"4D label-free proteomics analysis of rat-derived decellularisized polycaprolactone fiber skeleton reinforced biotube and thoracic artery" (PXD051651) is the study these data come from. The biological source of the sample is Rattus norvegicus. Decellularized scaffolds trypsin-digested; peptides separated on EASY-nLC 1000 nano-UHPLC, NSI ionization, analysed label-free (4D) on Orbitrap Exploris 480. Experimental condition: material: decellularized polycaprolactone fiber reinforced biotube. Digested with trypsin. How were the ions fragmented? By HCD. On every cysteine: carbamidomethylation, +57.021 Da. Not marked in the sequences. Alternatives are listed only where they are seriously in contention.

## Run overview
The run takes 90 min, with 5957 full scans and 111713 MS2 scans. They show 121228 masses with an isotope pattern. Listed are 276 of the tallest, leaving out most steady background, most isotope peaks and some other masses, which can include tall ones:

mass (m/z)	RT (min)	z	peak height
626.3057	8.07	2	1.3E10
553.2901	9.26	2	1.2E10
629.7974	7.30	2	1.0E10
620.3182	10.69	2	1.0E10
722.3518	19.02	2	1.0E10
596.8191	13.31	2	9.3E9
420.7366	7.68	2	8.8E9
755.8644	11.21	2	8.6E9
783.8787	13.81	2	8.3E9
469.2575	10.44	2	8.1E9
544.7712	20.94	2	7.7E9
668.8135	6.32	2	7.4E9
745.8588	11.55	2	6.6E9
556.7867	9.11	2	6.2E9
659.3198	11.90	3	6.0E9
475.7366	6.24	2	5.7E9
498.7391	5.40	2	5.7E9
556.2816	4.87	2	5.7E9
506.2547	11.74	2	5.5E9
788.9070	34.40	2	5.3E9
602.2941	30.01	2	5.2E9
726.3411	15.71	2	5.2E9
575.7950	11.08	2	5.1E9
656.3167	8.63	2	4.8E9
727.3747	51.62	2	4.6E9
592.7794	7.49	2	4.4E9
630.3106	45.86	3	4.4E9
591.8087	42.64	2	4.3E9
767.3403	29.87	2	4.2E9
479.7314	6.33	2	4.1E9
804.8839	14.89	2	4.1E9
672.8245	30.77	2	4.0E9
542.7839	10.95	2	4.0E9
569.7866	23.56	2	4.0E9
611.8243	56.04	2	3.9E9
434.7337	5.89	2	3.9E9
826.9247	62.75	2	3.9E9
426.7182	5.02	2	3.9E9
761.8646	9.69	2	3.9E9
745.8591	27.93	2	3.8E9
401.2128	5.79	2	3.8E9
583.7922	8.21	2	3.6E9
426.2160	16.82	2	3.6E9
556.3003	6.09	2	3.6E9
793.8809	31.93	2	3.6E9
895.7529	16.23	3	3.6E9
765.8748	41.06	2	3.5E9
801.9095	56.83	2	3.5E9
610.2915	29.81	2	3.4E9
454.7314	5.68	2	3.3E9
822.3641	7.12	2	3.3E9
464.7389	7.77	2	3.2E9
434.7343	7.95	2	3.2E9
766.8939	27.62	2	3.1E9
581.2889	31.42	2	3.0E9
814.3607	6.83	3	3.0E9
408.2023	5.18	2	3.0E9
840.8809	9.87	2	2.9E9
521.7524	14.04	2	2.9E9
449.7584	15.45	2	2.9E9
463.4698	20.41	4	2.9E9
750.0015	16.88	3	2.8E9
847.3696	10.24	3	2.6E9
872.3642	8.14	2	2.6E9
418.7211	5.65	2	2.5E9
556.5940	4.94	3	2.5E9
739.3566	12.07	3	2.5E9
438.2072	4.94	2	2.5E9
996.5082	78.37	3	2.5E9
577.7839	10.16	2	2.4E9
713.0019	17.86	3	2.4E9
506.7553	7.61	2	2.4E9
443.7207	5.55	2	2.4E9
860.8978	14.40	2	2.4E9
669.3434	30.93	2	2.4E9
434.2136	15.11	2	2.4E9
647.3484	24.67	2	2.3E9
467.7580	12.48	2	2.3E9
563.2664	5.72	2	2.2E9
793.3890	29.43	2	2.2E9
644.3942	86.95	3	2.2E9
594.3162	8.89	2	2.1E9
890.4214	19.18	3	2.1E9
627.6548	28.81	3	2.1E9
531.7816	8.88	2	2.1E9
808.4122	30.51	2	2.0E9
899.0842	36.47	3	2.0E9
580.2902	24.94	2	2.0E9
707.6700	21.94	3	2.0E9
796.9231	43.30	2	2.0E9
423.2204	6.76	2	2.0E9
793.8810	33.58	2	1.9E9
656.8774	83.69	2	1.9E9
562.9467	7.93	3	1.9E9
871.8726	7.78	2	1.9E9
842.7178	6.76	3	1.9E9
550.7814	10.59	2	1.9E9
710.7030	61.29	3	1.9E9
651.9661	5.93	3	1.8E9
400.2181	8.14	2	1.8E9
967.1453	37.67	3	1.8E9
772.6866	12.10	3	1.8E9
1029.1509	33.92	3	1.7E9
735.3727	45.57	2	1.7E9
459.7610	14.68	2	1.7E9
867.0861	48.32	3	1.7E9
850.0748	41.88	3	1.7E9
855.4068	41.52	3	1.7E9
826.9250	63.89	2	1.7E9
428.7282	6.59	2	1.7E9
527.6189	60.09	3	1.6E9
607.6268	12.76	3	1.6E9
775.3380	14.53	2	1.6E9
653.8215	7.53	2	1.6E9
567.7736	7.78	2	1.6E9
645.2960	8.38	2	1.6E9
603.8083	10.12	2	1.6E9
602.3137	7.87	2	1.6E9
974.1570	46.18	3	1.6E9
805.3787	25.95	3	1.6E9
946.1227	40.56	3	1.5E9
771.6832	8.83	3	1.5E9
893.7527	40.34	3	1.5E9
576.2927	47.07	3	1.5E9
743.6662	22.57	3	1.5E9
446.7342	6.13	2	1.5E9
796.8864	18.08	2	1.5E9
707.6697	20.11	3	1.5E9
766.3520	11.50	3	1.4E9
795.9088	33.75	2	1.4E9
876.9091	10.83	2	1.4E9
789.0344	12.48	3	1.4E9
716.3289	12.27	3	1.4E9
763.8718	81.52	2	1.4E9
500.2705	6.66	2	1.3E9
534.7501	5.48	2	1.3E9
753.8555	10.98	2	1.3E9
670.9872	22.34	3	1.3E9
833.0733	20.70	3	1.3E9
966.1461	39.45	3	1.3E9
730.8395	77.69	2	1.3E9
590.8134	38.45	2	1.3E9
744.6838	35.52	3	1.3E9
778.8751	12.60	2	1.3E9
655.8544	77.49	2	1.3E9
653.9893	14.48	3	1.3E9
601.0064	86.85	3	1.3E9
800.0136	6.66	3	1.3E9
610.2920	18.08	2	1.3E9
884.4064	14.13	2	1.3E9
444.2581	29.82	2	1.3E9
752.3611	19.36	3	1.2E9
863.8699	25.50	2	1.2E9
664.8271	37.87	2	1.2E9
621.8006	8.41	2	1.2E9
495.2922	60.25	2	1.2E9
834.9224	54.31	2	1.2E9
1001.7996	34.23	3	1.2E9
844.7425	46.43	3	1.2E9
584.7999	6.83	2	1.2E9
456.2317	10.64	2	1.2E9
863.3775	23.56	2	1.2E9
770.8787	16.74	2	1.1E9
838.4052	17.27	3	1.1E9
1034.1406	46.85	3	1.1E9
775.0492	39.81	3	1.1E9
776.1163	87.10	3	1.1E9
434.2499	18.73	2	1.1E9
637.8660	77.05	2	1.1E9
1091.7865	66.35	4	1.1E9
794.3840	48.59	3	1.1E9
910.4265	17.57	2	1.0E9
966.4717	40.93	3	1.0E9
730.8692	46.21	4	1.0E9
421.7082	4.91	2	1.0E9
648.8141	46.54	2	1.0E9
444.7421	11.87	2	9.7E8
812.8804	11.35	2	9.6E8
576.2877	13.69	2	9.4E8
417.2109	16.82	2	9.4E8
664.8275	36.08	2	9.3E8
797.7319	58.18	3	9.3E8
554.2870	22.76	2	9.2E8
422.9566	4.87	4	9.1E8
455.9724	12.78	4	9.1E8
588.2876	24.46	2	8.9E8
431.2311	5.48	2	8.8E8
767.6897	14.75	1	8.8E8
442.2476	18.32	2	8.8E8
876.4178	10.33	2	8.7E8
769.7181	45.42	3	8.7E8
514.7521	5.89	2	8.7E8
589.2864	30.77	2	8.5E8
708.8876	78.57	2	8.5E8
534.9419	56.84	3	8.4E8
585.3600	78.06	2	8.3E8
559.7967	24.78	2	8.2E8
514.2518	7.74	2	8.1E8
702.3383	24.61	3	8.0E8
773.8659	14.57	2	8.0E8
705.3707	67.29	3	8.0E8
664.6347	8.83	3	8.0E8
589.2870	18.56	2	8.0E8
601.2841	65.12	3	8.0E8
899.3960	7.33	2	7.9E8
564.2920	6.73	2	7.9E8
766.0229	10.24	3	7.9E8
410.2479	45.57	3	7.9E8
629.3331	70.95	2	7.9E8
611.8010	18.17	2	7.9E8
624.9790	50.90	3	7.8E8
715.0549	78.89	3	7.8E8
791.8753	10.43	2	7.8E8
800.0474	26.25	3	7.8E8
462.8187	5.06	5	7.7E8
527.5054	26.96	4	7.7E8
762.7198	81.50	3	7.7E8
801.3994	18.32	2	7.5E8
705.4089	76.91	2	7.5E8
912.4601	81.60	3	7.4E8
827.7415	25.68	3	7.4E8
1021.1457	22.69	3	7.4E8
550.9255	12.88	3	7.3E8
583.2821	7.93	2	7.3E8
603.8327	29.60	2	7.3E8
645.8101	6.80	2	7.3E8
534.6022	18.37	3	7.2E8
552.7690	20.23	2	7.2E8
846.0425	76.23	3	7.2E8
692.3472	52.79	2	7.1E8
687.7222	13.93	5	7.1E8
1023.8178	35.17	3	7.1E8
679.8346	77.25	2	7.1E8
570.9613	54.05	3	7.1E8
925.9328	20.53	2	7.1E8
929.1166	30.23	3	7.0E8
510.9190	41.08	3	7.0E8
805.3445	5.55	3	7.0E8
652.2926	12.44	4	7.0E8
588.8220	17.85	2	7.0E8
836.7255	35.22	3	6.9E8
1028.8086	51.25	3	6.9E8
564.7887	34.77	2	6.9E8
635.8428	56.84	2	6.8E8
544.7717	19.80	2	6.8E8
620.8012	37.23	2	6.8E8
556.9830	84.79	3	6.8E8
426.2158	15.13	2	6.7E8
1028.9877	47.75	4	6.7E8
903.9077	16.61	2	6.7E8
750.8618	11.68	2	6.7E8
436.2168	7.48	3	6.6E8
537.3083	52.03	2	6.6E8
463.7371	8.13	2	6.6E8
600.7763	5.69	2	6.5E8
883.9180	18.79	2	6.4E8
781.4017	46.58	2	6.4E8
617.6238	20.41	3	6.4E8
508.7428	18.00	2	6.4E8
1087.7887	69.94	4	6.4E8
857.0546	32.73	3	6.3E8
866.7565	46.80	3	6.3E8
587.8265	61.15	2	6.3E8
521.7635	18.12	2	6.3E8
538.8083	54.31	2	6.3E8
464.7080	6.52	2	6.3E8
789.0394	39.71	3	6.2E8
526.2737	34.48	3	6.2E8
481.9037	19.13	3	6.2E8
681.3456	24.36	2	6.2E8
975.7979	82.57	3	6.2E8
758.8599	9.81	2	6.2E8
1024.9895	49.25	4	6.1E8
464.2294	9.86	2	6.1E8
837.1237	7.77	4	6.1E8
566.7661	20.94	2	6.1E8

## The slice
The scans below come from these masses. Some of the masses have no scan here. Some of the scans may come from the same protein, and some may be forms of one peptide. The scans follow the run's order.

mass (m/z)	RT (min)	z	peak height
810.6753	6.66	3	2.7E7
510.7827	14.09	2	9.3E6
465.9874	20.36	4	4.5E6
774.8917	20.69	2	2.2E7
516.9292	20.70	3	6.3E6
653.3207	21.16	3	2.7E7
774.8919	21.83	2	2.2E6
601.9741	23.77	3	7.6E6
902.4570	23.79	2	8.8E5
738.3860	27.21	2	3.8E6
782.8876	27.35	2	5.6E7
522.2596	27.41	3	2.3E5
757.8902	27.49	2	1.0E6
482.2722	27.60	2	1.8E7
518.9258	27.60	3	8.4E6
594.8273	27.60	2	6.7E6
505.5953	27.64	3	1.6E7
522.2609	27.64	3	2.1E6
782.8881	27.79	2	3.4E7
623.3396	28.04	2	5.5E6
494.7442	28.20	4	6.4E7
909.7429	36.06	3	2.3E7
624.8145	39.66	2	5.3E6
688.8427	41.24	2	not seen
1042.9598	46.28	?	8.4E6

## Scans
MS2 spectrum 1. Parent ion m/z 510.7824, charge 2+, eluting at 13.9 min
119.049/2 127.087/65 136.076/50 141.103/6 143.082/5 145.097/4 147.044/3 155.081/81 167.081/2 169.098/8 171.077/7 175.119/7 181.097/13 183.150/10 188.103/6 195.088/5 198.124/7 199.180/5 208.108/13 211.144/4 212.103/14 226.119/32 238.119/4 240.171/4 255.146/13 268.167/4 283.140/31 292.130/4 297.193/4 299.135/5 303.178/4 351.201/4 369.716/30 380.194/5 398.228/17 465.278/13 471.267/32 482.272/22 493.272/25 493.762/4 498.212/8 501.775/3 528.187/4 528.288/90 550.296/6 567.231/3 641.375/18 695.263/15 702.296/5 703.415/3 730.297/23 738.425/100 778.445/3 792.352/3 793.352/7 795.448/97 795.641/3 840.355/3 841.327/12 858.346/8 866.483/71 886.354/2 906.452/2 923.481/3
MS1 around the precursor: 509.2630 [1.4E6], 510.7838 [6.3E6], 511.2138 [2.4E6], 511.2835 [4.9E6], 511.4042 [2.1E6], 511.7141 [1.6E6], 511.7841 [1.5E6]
Top candidate: GPAGPIGPAGAR (confident, 99%)
Source protein: Collagen alpha-1(I) chain (Col1a1, P02454)
Peak labels: 127.09 [a2], 141.10 [int(PA-CO)], 155.08 [b2], 169.10 [int(PA)], 175.12 [y1], 183.15 [int(PI-CO)], 198.12 [a3], 208.11 [b3-H2O], 211.14 [int(PI)], 226.12 [b3], 255.15 [a4], 268.17 [int(GPI)], 283.14 [b4], 303.18 [y3], 369.72 [y8++], 380.19 [b5], 398.23 [y9++], 465.28 [a6], 471.27 [y5], 482.27 [y11++], 493.27 [b6], 501.78 [parent-H2O++], 528.29 [y6], 550.30 [b7], 641.38 [y7], 738.43 [y8], 795.45 [y9], 866.48 [y10]

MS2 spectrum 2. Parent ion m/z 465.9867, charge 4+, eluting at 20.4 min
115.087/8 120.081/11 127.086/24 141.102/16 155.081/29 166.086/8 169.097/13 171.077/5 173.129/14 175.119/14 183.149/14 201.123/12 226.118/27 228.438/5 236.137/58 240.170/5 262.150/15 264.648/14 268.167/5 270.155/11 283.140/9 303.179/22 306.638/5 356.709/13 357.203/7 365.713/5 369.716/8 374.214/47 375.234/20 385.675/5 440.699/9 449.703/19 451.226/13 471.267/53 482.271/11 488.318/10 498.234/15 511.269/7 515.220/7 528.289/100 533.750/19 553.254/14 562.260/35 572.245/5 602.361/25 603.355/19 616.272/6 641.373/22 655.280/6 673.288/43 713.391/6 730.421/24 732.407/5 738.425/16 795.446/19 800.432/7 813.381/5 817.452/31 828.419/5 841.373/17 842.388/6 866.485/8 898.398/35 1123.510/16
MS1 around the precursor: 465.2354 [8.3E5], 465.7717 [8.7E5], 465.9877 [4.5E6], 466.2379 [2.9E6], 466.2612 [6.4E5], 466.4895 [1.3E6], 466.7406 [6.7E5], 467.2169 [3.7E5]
Against scan 1, this peptide measures about 840.37 Da heavier. Shared peaks include that scan's y5, y6, y7, y8, y8++, y9, y10 and y11++. Moved by the same mass: that scan's b4 to 1123.51 (b13 here).
Top candidate: GDRGETGPAGPAGPIGPAGAR (confident, 99%)
Source protein: Collagen alpha-1(I) chain (Col1a1, P02454)
Peak labels: 127.09 [int(GP-CO)], 141.10 [int(PA-CO)], 155.08 [int(GP)], 169.10 [int(PA)], 175.12 [y1], 226.12 [int(GPA)], 236.14 [y5++], 264.65 [y6++], 268.17 [int(GPI)], 283.14 [int(GPAG)], 303.18 [y3], 369.72 [y8++], 374.21 [y4], 385.68 [b8++], 440.70 [b10-H2O++], 449.70 [b10++], 451.23 [int(PAGPAG)], 471.27 [y5], 482.27 [y11++], 498.23 [b11++], 515.22 [b5], 528.29 [y6], 533.75 [b12++], 553.25 [b13-H2O++], 562.26 [b13++], 616.27 [b6], 641.37 [y7], 655.28 [b7-H2O], 673.29 [b7], 738.43 [y8], 795.45 [y9], 813.38 [a9], 841.37 [b9], 866.49 [y10], 898.40 [b10], 1123.51 [b13]

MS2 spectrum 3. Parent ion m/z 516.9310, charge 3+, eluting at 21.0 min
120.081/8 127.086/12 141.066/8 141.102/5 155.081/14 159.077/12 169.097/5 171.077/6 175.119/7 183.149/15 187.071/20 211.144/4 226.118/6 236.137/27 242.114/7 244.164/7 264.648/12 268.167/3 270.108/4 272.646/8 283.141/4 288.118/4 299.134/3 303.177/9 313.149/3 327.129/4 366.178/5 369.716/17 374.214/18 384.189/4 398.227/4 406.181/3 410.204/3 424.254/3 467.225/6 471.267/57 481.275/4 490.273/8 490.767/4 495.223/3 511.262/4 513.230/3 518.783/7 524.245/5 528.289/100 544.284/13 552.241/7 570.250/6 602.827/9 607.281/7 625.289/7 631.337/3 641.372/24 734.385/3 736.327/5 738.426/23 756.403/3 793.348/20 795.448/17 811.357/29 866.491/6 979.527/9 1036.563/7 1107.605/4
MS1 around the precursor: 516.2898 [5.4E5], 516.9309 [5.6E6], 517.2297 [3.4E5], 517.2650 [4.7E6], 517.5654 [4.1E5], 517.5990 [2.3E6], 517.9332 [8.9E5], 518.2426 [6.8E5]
Against scan 2, the neutral mass is about 312.15 Da lighter. The peaks in common include that scan's y5++, y6, y6++, y7, y8, y8++, y9 and y10. Shifted by that mass: scan 2's b13 to 811.36 (b10 here).
Top candidate: GETGPAGP[Oxidation]AGPIGPAGAR (fairly confident, 90%)
Source protein: Collagen alpha-1(I) chain (Col1a1, P02454)
Peak labels: 127.09 [int(GP-CO)], 141.10 [int(PA-CO)], 155.08 [int(GP)], 159.08 [a2], 169.10 [int(PA)], 171.08 [int(GP[Oxidation])], 175.12 [y1], 183.15 [int(PI-CO)], 187.07 [b2], 211.14 [int(PI)], 226.12 [int(GPA)], 236.14 [y5++], 242.11 [int(AGP[Oxidation])], 264.65 [y6++], 268.17 [int(GPI)], 270.11 [b3-H2O], 283.14 [int(GPAG)], 288.12 [b3], 299.13 [int(GP[Oxidation]AG)], 303.18 [y3], 313.15 [int(AGP[Oxidation]A)], 327.13 [b4-H2O], 369.72 [y8++], 374.21 [y4], 398.23 [y9++], 410.20 [int(PAGP[Oxidation]A)], 467.23 [int(PAGP[Oxidation]AG)], 471.27 [y5], 490.27 [y11++], 495.22 [b6-H2O], 513.23 [b6], 518.78 [y12++], 528.29 [y6], 552.24 [b7-H2O], 570.25 [b7], 602.83 [y14++], 631.34 [y15++], 641.37 [y7], 736.33 [b9-H2O], 738.43 [y8], 793.35 [b10-H2O], 795.45 [y9], 811.36 [b10], 866.49 [y10], 979.53 [y11]

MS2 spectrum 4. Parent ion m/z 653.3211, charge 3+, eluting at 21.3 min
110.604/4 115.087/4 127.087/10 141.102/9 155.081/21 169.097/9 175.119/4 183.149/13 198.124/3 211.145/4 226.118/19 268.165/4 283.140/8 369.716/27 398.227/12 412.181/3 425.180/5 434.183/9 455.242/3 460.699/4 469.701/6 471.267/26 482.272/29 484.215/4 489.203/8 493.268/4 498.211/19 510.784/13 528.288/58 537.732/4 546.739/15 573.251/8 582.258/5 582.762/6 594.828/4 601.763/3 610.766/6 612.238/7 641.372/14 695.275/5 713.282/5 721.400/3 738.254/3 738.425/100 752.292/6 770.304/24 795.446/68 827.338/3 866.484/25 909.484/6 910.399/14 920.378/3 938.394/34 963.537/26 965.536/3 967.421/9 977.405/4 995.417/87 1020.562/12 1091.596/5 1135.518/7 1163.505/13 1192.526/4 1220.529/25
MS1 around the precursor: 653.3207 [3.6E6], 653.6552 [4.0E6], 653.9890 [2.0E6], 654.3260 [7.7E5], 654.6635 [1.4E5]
Relative to scan 2, this peptide measures about 97.02 Da heavier. Recurring here: scan 2's y5, y6, y7, y8, y8++, y9, y10 and y11++. Moved by the same mass, divided by the ion's charge: that scan's b5 to 612.24 (b6 here), b6 to 713.28 (b7 here), b7 to 770.30 (b8 here), b8++ to 434.18 (b9++ here), b9 to 938.39 (b10 here).
Top candidate: N[Ammonia-loss]GDRGETGPAGPAGPIGPAGAR (leaning, 65%)
Source protein: Collagen alpha-1(I) chain (Col1a1, P02454), if the peptide is right
Peak labels: 127.09 [int(GP-CO)], 141.10 [int(PA-CO)], 155.08 [int(GP)], 169.10 [int(PA)], 175.12 [y1], 183.15 [int(PI-CO)], 211.15 [int(PI)], 226.12 [int(GPA)], 268.17 [int(GPI)], 283.14 [int(GPAG)], 369.72 [y8++], 398.23 [y9++], 425.18 [b9-H2O++], 434.18 [b9++], 460.70 [b10-H2O++], 469.70 [b10++], 471.27 [y5], 482.27 [y11++], 489.20 [b11-H2O++], 498.21 [b11++], 510.78 [y12++], 528.29 [y6], 537.73 [b12-H2O++], 546.74 [b12++], 573.25 [b13-H2O++], 582.26 [b13++], 582.76 [b13++ isotope], 594.83 [y14++], 601.76 [b14-H2O++], 610.77 [b14++], 612.24 [b6], 641.37 [y7], 695.28 [b7-H2O], 713.28 [b7], 721.40 [y8-NH3], 738.43 [y8], 752.29 [b8-H2O], 770.30 [b8], 795.45 [y9], 866.48 [y10], 910.40 [a10], 920.38 [b10-H2O], 938.39 [b10], 963.54 [y11], 967.42 [a11], 977.41 [b11-H2O], 995.42 [b11], 1020.56 [y12], 1091.60 [y13], 1135.52 [a13], 1163.51 [b13], 1192.53 [a14], 1220.53 [b14]

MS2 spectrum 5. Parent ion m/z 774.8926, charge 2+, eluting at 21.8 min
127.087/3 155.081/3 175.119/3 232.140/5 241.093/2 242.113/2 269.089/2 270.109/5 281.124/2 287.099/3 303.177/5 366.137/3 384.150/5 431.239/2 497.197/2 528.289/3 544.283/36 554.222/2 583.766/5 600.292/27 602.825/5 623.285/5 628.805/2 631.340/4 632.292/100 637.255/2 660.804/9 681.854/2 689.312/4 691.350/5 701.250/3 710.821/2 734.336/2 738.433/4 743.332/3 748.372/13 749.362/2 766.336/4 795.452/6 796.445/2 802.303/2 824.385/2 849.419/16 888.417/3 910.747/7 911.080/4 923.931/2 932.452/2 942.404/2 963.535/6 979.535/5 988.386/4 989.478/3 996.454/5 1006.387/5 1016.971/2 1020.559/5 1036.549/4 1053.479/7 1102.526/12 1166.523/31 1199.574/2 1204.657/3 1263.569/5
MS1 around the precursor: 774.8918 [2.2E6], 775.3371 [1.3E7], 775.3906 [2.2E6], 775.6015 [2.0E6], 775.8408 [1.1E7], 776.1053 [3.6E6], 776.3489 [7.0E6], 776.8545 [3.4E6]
Top candidate: GETGP[Oxidation]AGPAGPIGPAGAR (doubtful, 35%)
Source protein: Collagen alpha-1(I) chain (Col1a1, P02454), if the peptide is right
Peak labels: 175.12 [y1], 270.11 [b3-H2O], 303.18 [y3], 528.29 [y6], 602.83 [y14++], 631.34 [y15++], 681.85 [y16++], 738.43 [y8], 795.45 [y9], 963.54 [y11], 1020.56 [y12], 1204.66 [y14]

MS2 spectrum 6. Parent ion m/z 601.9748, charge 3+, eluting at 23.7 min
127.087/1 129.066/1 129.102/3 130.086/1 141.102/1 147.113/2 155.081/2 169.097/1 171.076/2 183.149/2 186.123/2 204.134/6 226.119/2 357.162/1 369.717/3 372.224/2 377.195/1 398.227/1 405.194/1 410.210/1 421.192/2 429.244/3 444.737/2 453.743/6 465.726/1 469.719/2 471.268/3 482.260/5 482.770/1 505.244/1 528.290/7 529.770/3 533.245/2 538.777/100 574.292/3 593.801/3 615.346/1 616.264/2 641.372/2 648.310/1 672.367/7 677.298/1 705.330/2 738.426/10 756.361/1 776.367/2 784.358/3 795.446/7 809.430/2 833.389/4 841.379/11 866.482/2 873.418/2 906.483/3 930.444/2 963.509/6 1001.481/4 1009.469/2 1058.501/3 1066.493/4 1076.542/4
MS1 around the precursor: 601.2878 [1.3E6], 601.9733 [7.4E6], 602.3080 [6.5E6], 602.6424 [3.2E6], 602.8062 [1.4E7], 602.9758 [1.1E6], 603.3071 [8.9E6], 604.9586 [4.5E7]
Compared with scan 2, this peptide measures about 57.02 Da lighter. The peaks in common include that scan's y5, y6, y7, y8, y8++, y9 and y10. Shifted by that mass, divided by the ion's charge: scan 2's b7 to 616.26 (b6 here), b8++ to 357.16 (b7++ here), b9 to 784.36 (b8 here), b10 to 841.38 (b9 here), b10++ to 421.19 (b9++ here).
Top candidate: DRGETGPAGPAGPIGPAGAR (confident, 99%)
Source protein: Collagen alpha-1(I) chain (Col1a1, P02454)
Peak labels: 226.12 [int(GPA)], 357.16 [b7++], 369.72 [y8++], 398.23 [y9++], 421.19 [b9++], 469.72 [b10++], 471.27 [y5], 505.24 [b11++], 528.29 [y6], 616.26 [b6], 641.37 [y7], 738.43 [y8], 756.36 [a8], 784.36 [b8], 795.45 [y9], 841.38 [b9], 866.48 [y10], 1009.47 [b11], 1066.49 [b12]

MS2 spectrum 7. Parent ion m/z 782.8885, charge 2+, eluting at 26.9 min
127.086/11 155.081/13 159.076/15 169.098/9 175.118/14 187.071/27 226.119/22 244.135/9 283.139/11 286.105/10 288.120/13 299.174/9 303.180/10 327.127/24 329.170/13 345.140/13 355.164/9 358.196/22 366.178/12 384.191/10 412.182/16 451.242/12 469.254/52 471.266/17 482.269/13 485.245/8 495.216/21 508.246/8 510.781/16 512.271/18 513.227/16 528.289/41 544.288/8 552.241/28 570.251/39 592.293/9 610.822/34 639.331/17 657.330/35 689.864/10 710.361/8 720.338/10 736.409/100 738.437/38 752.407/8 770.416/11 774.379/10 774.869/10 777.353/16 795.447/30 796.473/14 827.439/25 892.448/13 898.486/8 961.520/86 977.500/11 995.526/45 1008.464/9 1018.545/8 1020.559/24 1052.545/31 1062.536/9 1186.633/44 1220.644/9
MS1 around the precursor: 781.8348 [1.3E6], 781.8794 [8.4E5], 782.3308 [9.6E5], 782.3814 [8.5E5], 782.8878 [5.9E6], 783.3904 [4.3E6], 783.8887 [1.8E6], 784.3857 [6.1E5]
Against scan 3, the neutral mass is about 15.99 Da heavier. Recurring here: that scan's b2, b3, b6, b7, y1 and y3. Shifted by that mass, divided by the ion's charge: that scan's y6 to 544.29, y11 to 995.53, y14++ to 610.82, y15++ to 639.33.
Top candidate: GETGPAGPAGP[Oxidation]IGP[Oxidation]AGAR (leaning, 75%)
Source protein: Collagen alpha-1(I) chain (Col1a1, P02454), if the peptide is right
Peak labels: 159.08 [a2], 175.12 [y1], 187.07 [b2], 226.12 [int(GPA)], 283.14 [int(GPAG)], 288.12 [b3], 303.18 [y3], 327.13 [b4-H2O], 345.14 [b4], 495.22 [b6-H2O], 513.23 [b6], 544.29 [y6], 552.24 [b7-H2O], 570.25 [b7], 610.82 [y14++], 639.33 [y15++], 689.86 [y16++], 720.34 [b9-H2O], 770.42 [y8], 774.38 [parent-NH3++], 777.35 [b10-H2O], 827.44 [y9], 898.49 [y10], 995.53 [y11], 1052.55 [y12], 1220.64 [y14]

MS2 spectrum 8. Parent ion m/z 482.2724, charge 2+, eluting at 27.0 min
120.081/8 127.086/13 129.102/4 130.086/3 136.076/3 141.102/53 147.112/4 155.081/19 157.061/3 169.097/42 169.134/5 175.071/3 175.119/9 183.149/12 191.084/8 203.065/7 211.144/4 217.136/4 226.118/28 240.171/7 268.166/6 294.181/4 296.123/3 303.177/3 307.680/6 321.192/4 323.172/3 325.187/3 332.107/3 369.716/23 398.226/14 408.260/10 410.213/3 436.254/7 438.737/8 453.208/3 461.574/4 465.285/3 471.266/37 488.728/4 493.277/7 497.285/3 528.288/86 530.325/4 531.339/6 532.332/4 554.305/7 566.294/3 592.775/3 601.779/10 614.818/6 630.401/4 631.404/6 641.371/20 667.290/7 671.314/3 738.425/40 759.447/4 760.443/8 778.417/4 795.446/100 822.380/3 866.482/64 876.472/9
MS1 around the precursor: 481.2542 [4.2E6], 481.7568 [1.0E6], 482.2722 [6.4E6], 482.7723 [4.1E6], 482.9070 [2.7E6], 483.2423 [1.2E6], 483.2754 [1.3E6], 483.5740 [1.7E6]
Against scan 1, this peptide measures about 57.02 Da lighter. The peaks in common include scan 1's y5, y6, y7, y8, y8++, y9, y9++ and y10. Moved by the same mass: that scan's b3 to 169.10 (b2 here), b4 to 226.12 (b3 here), b5 to 323.17 (b4 here), b6 to 436.25 (b5 here), b7 to 493.28 (b6 here).
Top candidate: PAGPIGPAGAR (confident, 99%)
Source protein: Collagen alpha-1(I) chain (Col1a1, P02454)
Peak labels: 127.09 [int(GP-CO)], 141.10 [a2], 155.08 [int(GP)], 169.10 [b2], 175.12 [y1], 183.15 [int(PI-CO)], 211.14 [int(PI)], 226.12 [b3], 268.17 [int(GPI)], 303.18 [y3], 321.19 [y7++], 323.17 [b4], 325.19 [int(GPIG)], 369.72 [y8++], 398.23 [y9++], 408.26 [a5], 436.25 [b5], 465.29 [a6], 471.27 [y5], 493.28 [b6], 528.29 [y6], 641.37 [y7], 738.43 [y8], 778.42 [y9-NH3], 795.45 [y9], 866.48 [y10]

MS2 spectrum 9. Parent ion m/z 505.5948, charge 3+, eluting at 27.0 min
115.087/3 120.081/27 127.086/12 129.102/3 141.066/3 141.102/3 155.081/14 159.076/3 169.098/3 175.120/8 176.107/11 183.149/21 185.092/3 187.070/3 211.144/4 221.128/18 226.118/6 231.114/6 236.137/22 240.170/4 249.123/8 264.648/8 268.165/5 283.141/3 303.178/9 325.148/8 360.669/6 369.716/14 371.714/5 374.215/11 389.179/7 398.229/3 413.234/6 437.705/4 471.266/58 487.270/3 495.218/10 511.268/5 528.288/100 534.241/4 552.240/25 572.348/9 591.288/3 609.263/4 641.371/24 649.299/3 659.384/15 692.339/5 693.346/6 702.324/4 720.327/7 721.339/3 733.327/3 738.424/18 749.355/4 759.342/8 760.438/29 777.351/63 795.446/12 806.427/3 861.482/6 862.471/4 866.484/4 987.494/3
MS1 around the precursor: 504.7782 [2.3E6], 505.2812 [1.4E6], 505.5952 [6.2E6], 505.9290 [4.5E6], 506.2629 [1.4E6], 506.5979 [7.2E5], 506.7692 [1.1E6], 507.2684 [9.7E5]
Against scan 3, this peptide measures about 34.01 Da lighter. The peaks in common include that scan's y6, y6++, y7, y8, y8++, y9, y9++ and y10. Shifted by that mass: that scan's b10 to 777.35.
Top candidate: GET[Dehydrated]GPAGPAGPIGPAGAR (leaning, 80%)
Source protein: Collagen alpha-1(I) chain (Col1a1, P02454), if the peptide is right
Peak labels: 127.09 [int(GP-CO)], 141.07 [int(T[Dehydrated]G)], 141.10 [int(PA-CO)], 155.08 [int(GP)], 159.08 [a2], 169.10 [int(PA)], 175.12 [y1], 183.15 [int(PI-CO)], 187.07 [b2], 211.14 [int(PI)], 226.12 [int(GPA)], 236.14 [y5++], 264.65 [y6++], 268.17 [int(GPI)], 283.14 [int(GPAG)], 303.18 [y3], 369.72 [y8++], 374.22 [y4], 398.23 [y9++], 471.27 [y5], 495.22 [b6], 528.29 [y6], 552.24 [b7], 641.37 [y7], 649.30 [b8], 692.34 [a9], 702.32 [b9-H2O], 720.33 [b9], 738.42 [y8], 749.36 [a10], 759.34 [b10-H2O], 777.35 [b10], 795.45 [y9], 866.48 [y10], 987.49 [b12]

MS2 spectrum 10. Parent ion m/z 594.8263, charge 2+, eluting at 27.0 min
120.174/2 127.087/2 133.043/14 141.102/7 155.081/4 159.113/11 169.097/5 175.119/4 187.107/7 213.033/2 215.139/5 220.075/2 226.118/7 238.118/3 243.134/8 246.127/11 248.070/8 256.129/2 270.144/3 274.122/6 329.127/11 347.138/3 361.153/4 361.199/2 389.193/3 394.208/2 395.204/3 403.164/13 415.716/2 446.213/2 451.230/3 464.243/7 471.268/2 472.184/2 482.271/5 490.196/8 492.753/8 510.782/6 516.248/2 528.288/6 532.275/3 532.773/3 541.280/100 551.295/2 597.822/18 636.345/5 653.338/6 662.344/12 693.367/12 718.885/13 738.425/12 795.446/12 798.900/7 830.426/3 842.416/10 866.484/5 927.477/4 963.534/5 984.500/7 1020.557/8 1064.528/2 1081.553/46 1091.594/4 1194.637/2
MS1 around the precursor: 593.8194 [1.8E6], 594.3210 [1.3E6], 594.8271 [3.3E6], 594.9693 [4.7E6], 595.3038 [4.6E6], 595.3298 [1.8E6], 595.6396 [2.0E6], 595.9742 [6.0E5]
Relative to scan 1, this peptide measures about 168.09 Da heavier. Recurring here: scan 1's y1, y5, y6, y8, y9, y10 and y11++. Shifted by that mass: that scan's b3 to 394.21 (b5 here), b4 to 451.23 (b6 here).
Top candidate: PAGPAGPIGPAGAR (confident, 99%)
Source protein: Collagen alpha-1(I) chain (Col1a1, P02454)
Peak labels: 141.10 [a2], 169.10 [b2], 175.12 [y1], 226.12 [b3], 361.20 [y8-NH3++], 394.21 [b5], 451.23 [b6], 471.27 [y5], 482.27 [y11++], 510.78 [y12++], 528.29 [y6], 738.43 [y8], 795.45 [y9], 866.48 [y10], 963.53 [y11], 1020.56 [y12], 1091.59 [y13]

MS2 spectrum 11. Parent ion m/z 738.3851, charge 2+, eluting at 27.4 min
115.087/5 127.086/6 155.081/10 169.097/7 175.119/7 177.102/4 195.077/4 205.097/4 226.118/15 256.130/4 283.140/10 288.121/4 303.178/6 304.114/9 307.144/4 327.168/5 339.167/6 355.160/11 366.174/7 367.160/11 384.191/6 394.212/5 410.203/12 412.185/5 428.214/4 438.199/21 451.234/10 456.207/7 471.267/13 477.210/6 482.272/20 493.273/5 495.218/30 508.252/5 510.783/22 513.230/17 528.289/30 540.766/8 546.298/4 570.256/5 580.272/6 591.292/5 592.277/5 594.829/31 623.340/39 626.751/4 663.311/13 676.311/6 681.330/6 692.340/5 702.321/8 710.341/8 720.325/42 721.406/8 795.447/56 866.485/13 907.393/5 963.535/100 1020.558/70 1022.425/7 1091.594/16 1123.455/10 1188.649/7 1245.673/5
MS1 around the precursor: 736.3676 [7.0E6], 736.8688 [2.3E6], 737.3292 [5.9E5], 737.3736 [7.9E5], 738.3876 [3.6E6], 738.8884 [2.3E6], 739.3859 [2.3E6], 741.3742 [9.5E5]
Against scan 10, this peptide measures about 287.12 Da heavier. The peaks in common include that scan's y6, y9, y10, y11, y11++, y12, y12++ and y13. Moved by the same mass: scan 10's b2 to 456.21 (b5 here), b3 to 513.23 (b6 here).
Top candidate: ETGPAGPAGPIGPAGAR (confident, 99%)
Source protein: Collagen alpha-1(I) chain (Col1a1, P02454)
Peak labels: 127.09 [int(GP-CO)], 155.08 [int(GP)], 169.10 [int(PA)], 175.12 [y1], 226.12 [int(GPA)], 256.13 [int(TGP)], 283.14 [int(GPAG)], 288.12 [b3], 303.18 [y3], 327.17 [int(TGPA)], 367.16 [b4-H2O], 428.21 [a5], 438.20 [b5-H2O], 451.23 [int(PAGPAG)], 456.21 [b5], 471.27 [y5], 482.27 [y11++], 493.27 [int(PAGPIG)], 495.22 [b6-H2O], 510.78 [y12++], 513.23 [b6], 528.29 [y6], 546.30 [y13++], 592.28 [b7-H2O], 594.83 [y14++], 623.34 [y15++], 663.31 [b8-H2O], 720.33 [b9-H2O], 721.41 [y8-NH3], 795.45 [y9], 866.49 [y10], 963.54 [y11], 1020.56 [y12], 1091.59 [y13], 1188.65 [y14], 1245.67 [y15]

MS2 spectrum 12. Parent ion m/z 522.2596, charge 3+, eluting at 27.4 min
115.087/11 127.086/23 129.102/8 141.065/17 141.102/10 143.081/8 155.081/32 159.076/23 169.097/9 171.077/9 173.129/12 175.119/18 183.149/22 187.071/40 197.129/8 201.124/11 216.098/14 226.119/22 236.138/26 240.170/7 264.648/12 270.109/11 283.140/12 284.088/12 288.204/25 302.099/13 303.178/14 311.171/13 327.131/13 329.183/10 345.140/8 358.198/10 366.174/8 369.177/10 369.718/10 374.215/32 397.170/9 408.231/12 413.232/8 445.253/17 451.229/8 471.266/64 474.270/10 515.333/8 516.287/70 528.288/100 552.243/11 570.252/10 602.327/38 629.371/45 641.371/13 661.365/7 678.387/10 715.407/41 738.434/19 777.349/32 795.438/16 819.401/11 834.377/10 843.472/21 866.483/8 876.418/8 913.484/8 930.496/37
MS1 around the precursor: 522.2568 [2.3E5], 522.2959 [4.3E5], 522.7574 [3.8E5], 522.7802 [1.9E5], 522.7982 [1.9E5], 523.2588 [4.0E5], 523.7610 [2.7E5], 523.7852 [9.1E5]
Compared with scan 3, this peptide measures about 15.99 Da heavier. Shared peaks include scan 3's y5++, y6, y6++, y7, y8, y8++, y9 and y10.
Top candidate: GETGP[Oxidation]AGP[Oxidation]AGPIGPAGAR (tentative, 60%)
Source protein: Collagen alpha-1(I) chain (Col1a1, P02454), if the peptide is right
Peak labels: 159.08 [a2], 175.12 [y1], 187.07 [b2], 226.12 [int(AGP)], 236.14 [y5++], 264.65 [y6++], 270.11 [b3-H2O], 283.14 [int(GPAG)], 303.18 [y3], 327.13 [b4-H2O], 345.14 [b4], 369.72 [y8++], 374.22 [y4], 471.27 [y5], 528.29 [y6], 641.37 [y7], 738.43 [y8], 795.44 [y9], 866.48 [y10]

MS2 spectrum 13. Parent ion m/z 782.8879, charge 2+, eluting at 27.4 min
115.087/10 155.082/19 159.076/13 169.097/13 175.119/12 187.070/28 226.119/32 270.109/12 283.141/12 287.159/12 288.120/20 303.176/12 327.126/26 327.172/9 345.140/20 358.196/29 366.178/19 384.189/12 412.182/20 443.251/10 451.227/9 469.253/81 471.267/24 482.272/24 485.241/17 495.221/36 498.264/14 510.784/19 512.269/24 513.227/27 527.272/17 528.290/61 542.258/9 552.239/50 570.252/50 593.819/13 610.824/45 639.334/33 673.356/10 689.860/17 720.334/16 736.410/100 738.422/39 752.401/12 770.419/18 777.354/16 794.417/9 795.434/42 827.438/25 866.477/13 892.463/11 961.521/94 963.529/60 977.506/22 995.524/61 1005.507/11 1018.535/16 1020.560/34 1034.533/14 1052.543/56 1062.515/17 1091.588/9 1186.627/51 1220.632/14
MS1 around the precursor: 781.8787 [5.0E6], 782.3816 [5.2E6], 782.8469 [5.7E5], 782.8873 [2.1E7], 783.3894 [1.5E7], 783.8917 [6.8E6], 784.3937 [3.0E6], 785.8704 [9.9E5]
Top candidate: none found

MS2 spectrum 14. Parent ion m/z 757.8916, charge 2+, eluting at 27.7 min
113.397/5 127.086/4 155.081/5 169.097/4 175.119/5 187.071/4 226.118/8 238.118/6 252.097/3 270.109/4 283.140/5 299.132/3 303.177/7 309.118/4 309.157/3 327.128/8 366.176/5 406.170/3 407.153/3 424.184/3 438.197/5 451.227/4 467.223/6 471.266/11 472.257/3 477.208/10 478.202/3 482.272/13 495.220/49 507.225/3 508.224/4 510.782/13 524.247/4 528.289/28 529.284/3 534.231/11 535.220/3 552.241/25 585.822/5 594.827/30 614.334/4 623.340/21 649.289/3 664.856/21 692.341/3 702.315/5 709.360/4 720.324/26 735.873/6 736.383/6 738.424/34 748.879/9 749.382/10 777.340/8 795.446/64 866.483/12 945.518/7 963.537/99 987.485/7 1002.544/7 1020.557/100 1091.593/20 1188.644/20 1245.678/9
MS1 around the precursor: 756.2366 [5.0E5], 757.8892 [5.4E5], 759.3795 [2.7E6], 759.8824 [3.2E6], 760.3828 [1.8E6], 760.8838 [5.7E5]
Against scan 3, the neutral mass is about 34.00 Da lighter. Recurring here: that scan's b2, y1, y3, y5, y6, y8, y9 and y10.
Top candidate: GET[Dehydrated]GPAGPAGPIGPAGAR (fairly confident, 90%)
Source protein: Collagen alpha-1(I) chain (Col1a1, P02454)
Peak labels: 127.09 [int(GP-CO)], 155.08 [int(GP)], 169.10 [int(PA)], 175.12 [y1], 187.07 [b2], 226.12 [int(GPA)], 238.12 [int(T[Dehydrated]GP)], 252.10 [b3-H2O], 270.11 [b3], 283.14 [int(GPAG)], 299.13 [a4], 303.18 [y3], 309.12 [b4-H2O], 309.16 [int(T[Dehydrated]GPA)], 327.13 [b4], 406.17 [b5-H2O], 424.18 [b5], 451.23 [int(PAGPAG)], 467.22 [a6], 471.27 [y5], 477.21 [b6-H2O], 482.27 [y11++], 495.22 [b6], 510.78 [y12++], 524.25 [a7], 528.29 [y6], 534.23 [b7-H2O], 552.24 [b7], 594.83 [y14++], 623.34 [y15++], 649.29 [b8], 664.86 [y16++], 702.32 [b9-H2O], 720.32 [b9], 738.42 [y8], 748.88 [parent-H2O++], 749.38 [parent-NH3++], 795.45 [y9], 866.48 [y10], 963.54 [y11], 987.49 [b12], 1020.56 [y12], 1091.59 [y13], 1188.64 [y14], 1245.68 [y15]

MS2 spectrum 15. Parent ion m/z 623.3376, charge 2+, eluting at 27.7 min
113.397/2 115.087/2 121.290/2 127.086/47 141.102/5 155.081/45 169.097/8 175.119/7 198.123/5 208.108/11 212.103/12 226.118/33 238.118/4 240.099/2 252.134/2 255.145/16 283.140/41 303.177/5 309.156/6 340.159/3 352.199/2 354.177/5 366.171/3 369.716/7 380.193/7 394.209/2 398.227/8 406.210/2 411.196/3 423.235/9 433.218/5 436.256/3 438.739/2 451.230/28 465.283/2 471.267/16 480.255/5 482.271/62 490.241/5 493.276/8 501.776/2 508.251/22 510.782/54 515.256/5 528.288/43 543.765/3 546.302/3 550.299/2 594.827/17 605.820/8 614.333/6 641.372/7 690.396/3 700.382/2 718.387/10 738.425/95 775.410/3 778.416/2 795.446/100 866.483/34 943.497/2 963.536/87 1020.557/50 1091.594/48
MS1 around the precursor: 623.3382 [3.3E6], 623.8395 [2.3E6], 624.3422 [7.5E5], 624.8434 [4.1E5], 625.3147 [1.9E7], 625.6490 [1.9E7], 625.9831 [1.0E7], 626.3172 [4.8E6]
Against scan 10, the neutral mass is about 57.02 Da heavier. Shared peaks include scan 10's y8, y9, y10, y11, y11++, y12, y12++ and y13. Shifted by that mass: scan 10's b2 to 226.12 (b3 here), b3 to 283.14 (b4 here), b5 to 451.23 (b6 here), b6 to 508.25 (b7 here).
Top candidate: GPAGPAGPIGPAGAR (confident, 99%)
Source protein: Collagen alpha-1(I) chain (Col1a1, P02454)
Peak labels: 127.09 [a2], 141.10 [int(PA-CO)], 155.08 [b2], 169.10 [int(PA)], 175.12 [y1], 198.12 [a3], 208.11 [b3-H2O], 226.12 [b3], 255.15 [a4], 283.14 [b4], 303.18 [y3], 352.20 [a5], 369.72 [y8++], 380.19 [b5], 394.21 [int(PAGPA)], 398.23 [y9++], 423.24 [a6], 433.22 [b6-H2O], 436.26 [int(PAGPI)], 451.23 [b6], 471.27 [y5], 480.26 [a7], 482.27 [y11++], 490.24 [b7-H2O], 493.28 [int(PAGPIG)], 508.25 [b7], 510.78 [y12++], 528.29 [y6], 546.30 [y13++], 594.83 [y14++], 614.33 [parent-H2O++], 641.37 [y7], 690.40 [a9], 700.38 [b9-H2O], 718.39 [b9], 738.43 [y8], 775.41 [b10], 778.42 [y9-NH3], 795.45 [y9], 866.48 [y10], 943.50 [b12], 963.54 [y11], 1020.56 [y12], 1091.59 [y13]

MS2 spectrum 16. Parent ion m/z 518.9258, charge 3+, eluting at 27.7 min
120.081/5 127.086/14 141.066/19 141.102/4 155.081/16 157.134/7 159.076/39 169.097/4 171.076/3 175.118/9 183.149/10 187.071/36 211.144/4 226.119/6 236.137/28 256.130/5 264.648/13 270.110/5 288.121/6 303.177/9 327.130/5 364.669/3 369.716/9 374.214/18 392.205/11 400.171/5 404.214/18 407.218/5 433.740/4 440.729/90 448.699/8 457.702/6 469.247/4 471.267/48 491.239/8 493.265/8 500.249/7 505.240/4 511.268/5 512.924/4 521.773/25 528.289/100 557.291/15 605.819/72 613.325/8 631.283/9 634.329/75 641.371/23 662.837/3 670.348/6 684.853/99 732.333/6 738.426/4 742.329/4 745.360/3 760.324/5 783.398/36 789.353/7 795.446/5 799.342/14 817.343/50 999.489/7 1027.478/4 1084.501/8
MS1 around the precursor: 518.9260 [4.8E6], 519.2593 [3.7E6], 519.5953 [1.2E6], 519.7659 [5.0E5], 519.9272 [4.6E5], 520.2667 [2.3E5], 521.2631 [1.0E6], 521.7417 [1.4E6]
Top candidate: none found

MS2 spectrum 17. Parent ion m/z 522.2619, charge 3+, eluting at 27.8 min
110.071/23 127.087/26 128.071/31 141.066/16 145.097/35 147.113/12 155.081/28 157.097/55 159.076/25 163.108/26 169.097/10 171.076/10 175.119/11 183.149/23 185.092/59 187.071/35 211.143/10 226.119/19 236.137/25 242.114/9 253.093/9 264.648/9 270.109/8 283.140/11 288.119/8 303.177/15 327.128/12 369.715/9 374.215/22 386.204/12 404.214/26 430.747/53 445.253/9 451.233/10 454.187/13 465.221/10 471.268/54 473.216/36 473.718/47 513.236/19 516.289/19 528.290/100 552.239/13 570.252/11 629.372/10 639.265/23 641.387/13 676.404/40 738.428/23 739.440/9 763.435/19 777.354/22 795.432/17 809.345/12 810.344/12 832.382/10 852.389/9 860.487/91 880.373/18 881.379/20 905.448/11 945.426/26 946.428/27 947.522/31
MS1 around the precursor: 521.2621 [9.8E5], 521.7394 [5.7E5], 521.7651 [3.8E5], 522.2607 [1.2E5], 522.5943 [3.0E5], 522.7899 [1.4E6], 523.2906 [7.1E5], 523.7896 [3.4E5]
Top candidate: no peptide assigned

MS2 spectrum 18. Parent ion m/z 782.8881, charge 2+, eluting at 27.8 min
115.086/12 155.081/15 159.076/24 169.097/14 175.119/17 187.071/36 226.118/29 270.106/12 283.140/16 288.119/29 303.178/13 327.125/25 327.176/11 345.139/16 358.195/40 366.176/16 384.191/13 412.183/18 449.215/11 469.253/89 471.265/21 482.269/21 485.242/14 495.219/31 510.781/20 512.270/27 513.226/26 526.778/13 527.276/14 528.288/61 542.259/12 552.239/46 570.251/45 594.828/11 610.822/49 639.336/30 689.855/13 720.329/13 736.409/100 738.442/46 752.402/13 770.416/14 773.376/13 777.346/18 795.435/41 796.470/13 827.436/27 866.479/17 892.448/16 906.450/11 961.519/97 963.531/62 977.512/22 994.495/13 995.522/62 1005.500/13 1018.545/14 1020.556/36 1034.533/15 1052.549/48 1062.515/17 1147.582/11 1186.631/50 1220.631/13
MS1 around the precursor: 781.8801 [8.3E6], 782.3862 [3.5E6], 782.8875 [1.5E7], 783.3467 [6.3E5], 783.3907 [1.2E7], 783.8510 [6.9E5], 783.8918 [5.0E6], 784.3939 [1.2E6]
Top candidate: no confident match

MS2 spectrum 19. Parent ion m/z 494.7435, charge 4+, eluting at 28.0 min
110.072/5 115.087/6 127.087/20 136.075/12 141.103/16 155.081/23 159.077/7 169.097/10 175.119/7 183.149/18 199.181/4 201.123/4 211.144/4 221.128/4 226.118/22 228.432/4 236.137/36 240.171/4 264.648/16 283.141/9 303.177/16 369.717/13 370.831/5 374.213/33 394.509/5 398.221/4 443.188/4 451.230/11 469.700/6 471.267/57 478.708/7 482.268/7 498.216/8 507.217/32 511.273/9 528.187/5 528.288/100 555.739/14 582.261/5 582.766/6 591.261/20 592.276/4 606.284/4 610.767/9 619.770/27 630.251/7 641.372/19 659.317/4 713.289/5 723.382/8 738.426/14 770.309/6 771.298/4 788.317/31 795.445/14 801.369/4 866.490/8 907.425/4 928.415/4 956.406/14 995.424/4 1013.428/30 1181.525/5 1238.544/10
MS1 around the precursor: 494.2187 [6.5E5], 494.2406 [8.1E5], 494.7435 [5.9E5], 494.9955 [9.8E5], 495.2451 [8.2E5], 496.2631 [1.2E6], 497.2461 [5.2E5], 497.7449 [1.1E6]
Relative to scan 2, this peptide measures about 115.03 Da heavier. Recurring here: that scan's y6, y6++, y7, y8, y8++, y9, y10 and y11++. Moved by the same mass, divided by the ion's charge: scan 2's b5 to 630.25 (b6 here), b7 to 788.32 (b8 here), b8++ to 443.19 (b9++ here), b9 to 956.41 (b10 here), b10 to 1013.43 (b11 here).
Top candidate: N[Deamidated]GDRGETGPAGPAGPIGPAGAR (fairly confident, 90%)
Source protein: Collagen alpha-1(I) chain (Col1a1, P02454)
Peak labels: 127.09 [int(GP-CO)], 141.10 [int(PA-CO)], 155.08 [int(GP)], 159.08 [int(TG)], 169.10 [int(PA)], 175.12 [y1], 183.15 [int(PI-CO)], 211.14 [int(PI)], 226.12 [int(GPA)], 236.14 [y5++], 264.65 [y6++], 283.14 [int(GPAG)], 303.18 [y3], 369.72 [y8++], 374.21 [y4], 443.19 [b9++], 451.23 [int(PAGPAG)], 469.70 [b10-H2O++], 471.27 [y5], 478.71 [b10++], 482.27 [y11++], 498.22 [b11-H2O++], 507.22 [b11++], 528.29 [y6], 555.74 [b12++], 582.26 [b13-H2O++], 582.77 [b13-H2O++ isotope], 591.26 [b13++], 610.77 [b14-H2O++], 619.77 [b14++], 630.25 [b6], 641.37 [y7], 713.29 [b7-H2O], 738.43 [y8], 770.31 [b8-H2O], 788.32 [b8], 795.45 [y9], 866.49 [y10], 928.42 [a10], 956.41 [b10], 995.42 [b11-H2O], 1013.43 [b11], 1181.53 [b13], 1238.54 [b14]

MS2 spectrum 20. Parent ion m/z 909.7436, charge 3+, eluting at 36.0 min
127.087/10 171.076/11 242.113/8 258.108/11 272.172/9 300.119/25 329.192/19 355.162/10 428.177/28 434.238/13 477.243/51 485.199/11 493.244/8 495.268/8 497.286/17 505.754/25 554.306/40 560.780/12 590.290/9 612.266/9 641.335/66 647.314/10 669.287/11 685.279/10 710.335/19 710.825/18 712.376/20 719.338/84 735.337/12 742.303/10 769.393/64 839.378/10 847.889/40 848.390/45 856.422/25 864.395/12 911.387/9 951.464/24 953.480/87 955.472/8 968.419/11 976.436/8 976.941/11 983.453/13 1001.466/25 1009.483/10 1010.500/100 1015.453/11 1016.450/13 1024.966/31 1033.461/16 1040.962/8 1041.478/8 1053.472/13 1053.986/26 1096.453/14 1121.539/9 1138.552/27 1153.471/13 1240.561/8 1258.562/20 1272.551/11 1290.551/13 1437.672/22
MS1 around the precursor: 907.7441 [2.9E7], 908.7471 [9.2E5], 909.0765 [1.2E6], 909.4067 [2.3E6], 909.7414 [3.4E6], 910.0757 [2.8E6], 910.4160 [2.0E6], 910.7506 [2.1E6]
Top candidate: not identified

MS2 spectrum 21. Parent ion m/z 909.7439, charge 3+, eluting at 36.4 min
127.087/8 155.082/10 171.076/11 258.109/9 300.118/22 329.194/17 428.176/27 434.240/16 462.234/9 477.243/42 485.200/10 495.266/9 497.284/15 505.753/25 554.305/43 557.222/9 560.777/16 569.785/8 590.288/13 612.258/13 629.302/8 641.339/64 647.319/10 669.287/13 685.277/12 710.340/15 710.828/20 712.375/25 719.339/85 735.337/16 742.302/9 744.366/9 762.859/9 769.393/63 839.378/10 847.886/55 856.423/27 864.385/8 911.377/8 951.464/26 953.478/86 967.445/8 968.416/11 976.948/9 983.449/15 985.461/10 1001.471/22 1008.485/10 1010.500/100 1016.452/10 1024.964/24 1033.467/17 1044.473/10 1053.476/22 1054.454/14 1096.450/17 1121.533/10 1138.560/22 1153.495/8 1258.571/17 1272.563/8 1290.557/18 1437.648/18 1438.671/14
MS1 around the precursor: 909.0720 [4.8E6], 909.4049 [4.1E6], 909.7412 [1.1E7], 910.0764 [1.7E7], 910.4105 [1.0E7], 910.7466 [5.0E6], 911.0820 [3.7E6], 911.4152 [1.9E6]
Top candidate: GFSGLQGP[Oxidation]P[Oxidation]GSP[Oxidation]GSP[Oxidation]GEQGP[Oxidation]SGASGPAGPR (tentative, 40%)
Source protein: Collagen alpha-1(I) chain (Col1a1, P02454), if the peptide is right
Peak labels: 258.11 [int(P[Oxidation]GS)], 300.12 [int(P[Oxidation]GE)], 329.19 [y3], 428.18 [int(P[Oxidation]GEQ)], 434.24 [a5], 462.23 [b5], 485.20 [int(P[Oxidation]GEQG)], 497.28 [y5], 554.31 [y6], 557.22 [int(P[Oxidation]GSP[Oxidation]GE)], 590.29 [b6], 629.30 [b7-H2O], 641.34 [y7], 647.32 [b7], 712.38 [y8], 769.39 [y9], 856.42 [y10], 951.46 [y11-H2O], 1008.49 [y12-H2O]

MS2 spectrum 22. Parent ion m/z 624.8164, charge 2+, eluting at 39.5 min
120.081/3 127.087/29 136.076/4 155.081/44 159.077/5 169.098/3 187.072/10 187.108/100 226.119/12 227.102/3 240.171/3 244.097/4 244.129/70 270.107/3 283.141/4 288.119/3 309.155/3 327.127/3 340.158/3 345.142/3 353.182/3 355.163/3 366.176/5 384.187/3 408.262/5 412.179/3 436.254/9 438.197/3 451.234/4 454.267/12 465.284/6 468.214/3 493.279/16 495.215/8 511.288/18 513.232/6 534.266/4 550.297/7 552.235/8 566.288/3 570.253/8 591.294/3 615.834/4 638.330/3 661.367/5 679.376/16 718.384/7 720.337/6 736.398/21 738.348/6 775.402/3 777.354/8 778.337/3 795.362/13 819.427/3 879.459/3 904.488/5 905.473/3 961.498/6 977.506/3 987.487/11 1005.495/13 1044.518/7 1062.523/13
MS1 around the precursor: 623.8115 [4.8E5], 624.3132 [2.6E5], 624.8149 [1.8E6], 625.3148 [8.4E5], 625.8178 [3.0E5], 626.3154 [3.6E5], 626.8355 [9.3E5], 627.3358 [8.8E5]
Relative to scan 3, this peptide measures about 300.15 Da lighter. Shared peaks include scan 3's b2, b3, b6 and b7. Shifted by that mass: that scan's y11 to 679.38 (y8 here).
Top candidate: GETGPAGPAGPIGPA (confident, 99%)
Source protein: Collagen alpha-1(I) chain (Col1a1, P02454)
Peak labels: 127.09 [int(GP-CO)], 155.08 [int(GP)], 159.08 [a2], 169.10 [y2-H2O], 187.07 [b2], 187.11 [y2], 226.12 [y3-H2O], 244.13 [y3], 270.11 [b3-H2O], 283.14 [int(GPAG)], 288.12 [b3], 327.13 [b4-H2O], 345.14 [b4], 436.25 [int(PAGPI)], 454.27 [y5], 493.28 [int(PAGPIG)], 495.22 [b6-H2O], 511.29 [y6], 513.23 [b6], 552.24 [b7-H2O], 570.25 [b7], 679.38 [y8], 720.34 [b9-H2O], 736.40 [y9], 738.35 [b9], 777.35 [b10-H2O], 795.36 [b10], 904.49 [y11], 961.50 [y12], 977.51 [a12], 987.49 [b12-H2O], 1005.50 [b12], 1044.52 [b13-H2O], 1062.52 [b13]

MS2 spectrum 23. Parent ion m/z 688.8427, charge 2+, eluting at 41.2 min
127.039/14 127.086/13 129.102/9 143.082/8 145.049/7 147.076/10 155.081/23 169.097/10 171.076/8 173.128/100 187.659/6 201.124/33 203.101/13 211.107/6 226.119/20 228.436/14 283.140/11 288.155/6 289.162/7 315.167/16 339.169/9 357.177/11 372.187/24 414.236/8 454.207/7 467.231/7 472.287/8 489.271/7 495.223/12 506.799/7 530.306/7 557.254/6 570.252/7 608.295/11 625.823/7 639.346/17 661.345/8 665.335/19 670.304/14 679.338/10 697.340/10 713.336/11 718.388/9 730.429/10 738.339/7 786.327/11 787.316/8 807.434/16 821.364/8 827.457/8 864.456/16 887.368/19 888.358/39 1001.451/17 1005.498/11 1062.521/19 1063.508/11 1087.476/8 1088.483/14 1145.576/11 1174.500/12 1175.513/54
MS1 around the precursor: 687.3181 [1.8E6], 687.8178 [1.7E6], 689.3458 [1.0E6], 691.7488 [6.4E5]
Relative to scan 22, this peptide measures about 128.05 Da heavier. Recurring here: that scan's b7, b9, b12 and b13. Moved by the same mass: that scan's y2 to 315.17 (y4 here), y3 to 372.19 (y5 here), y6 to 639.35 (y8 here), y8 to 807.43 (y10 here), y9 to 864.46 (y11 here).
Top candidate: GETGPAGPAGPIGPAGA (fairly confident, 90%)
Source protein: Collagen alpha-1(I) chain (Col1a1, P02454)
Peak labels: 147.08 [y2], 315.17 [y4], 372.19 [y5], 495.22 [b6-H2O], 570.25 [b7], 639.35 [y8], 738.34 [b9], 807.43 [y10], 864.46 [y11], 1005.50 [b12], 1062.52 [b13]

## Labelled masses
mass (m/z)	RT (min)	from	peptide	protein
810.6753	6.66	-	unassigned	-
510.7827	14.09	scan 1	GPAGPIGPAGAR	Col1a1
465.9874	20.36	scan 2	GDRGETGPAGPAGPIGPAGAR	Col1a1
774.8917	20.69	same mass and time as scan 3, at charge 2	GETGPAGP[Oxidation]AGPIGPAGAR	Col1a1
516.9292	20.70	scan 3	GETGPAGP[Oxidation]AGPIGPAGAR	Col1a1
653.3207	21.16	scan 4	N[Ammonia-loss]GDRGETGPAGPAGPIGPAGAR (uncertain)	Col1a1, if the peptide is right
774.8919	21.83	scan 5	GETGP[Oxidation]AGPAGPIGPAGAR (only a guess)	Col1a1, if the peptide is right
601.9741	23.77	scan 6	DRGETGPAGPAGPIGPAGAR	Col1a1
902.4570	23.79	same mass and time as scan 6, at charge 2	DRGETGPAGPAGPIGPAGAR	Col1a1
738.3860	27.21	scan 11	ETGPAGPAGPIGPAGAR	Col1a1
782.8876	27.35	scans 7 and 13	GETGPAGPAGP[Oxidation]IGP[Oxidation]AGAR (uncertain)	Col1a1, if the peptide is right
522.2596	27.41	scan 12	GETGP[Oxidation]AGP[Oxidation]AGPIGPAGAR (uncertain)	Col1a1, if the peptide is right
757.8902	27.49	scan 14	GET[Dehydrated]GPAGPAGPIGPAGAR	Col1a1
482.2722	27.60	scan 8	PAGPIGPAGAR	Col1a1
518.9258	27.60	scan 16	unassigned	-
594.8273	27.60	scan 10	PAGPAGPIGPAGAR	Col1a1
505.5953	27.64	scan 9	GET[Dehydrated]GPAGPAGPIGPAGAR (uncertain)	Col1a1, if the peptide is right
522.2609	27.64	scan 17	unassigned	-
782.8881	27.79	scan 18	unassigned	-
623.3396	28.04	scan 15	GPAGPAGPIGPAGAR	Col1a1
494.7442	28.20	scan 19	N[Deamidated]GDRGETGPAGPAGPIGPAGAR	Col1a1
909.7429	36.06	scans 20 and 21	GFSGLQGP[Oxidation]P[Oxidation]GSP[Oxidation]GSP[Oxidation]GEQGP[Oxidation]SGASGPAGPR (only a guess)	Col1a1, if the peptide is right
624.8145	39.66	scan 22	GETGPAGPAGPIGPA	Col1a1
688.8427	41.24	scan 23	GETGPAGPAGPIGPAGA	Col1a1
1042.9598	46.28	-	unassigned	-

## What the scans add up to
- Scans 1, 2, 3, 6, 8, 10, 11, 14, 15, 19, 22 and 23: 11 peptides of Collagen alpha-1(I) chain (Col1a1, P02454). These scans cover residues 1052-1073 of its 1453 residues. Scans 4, 5, 7, 9, 12 and 21 may belong here too.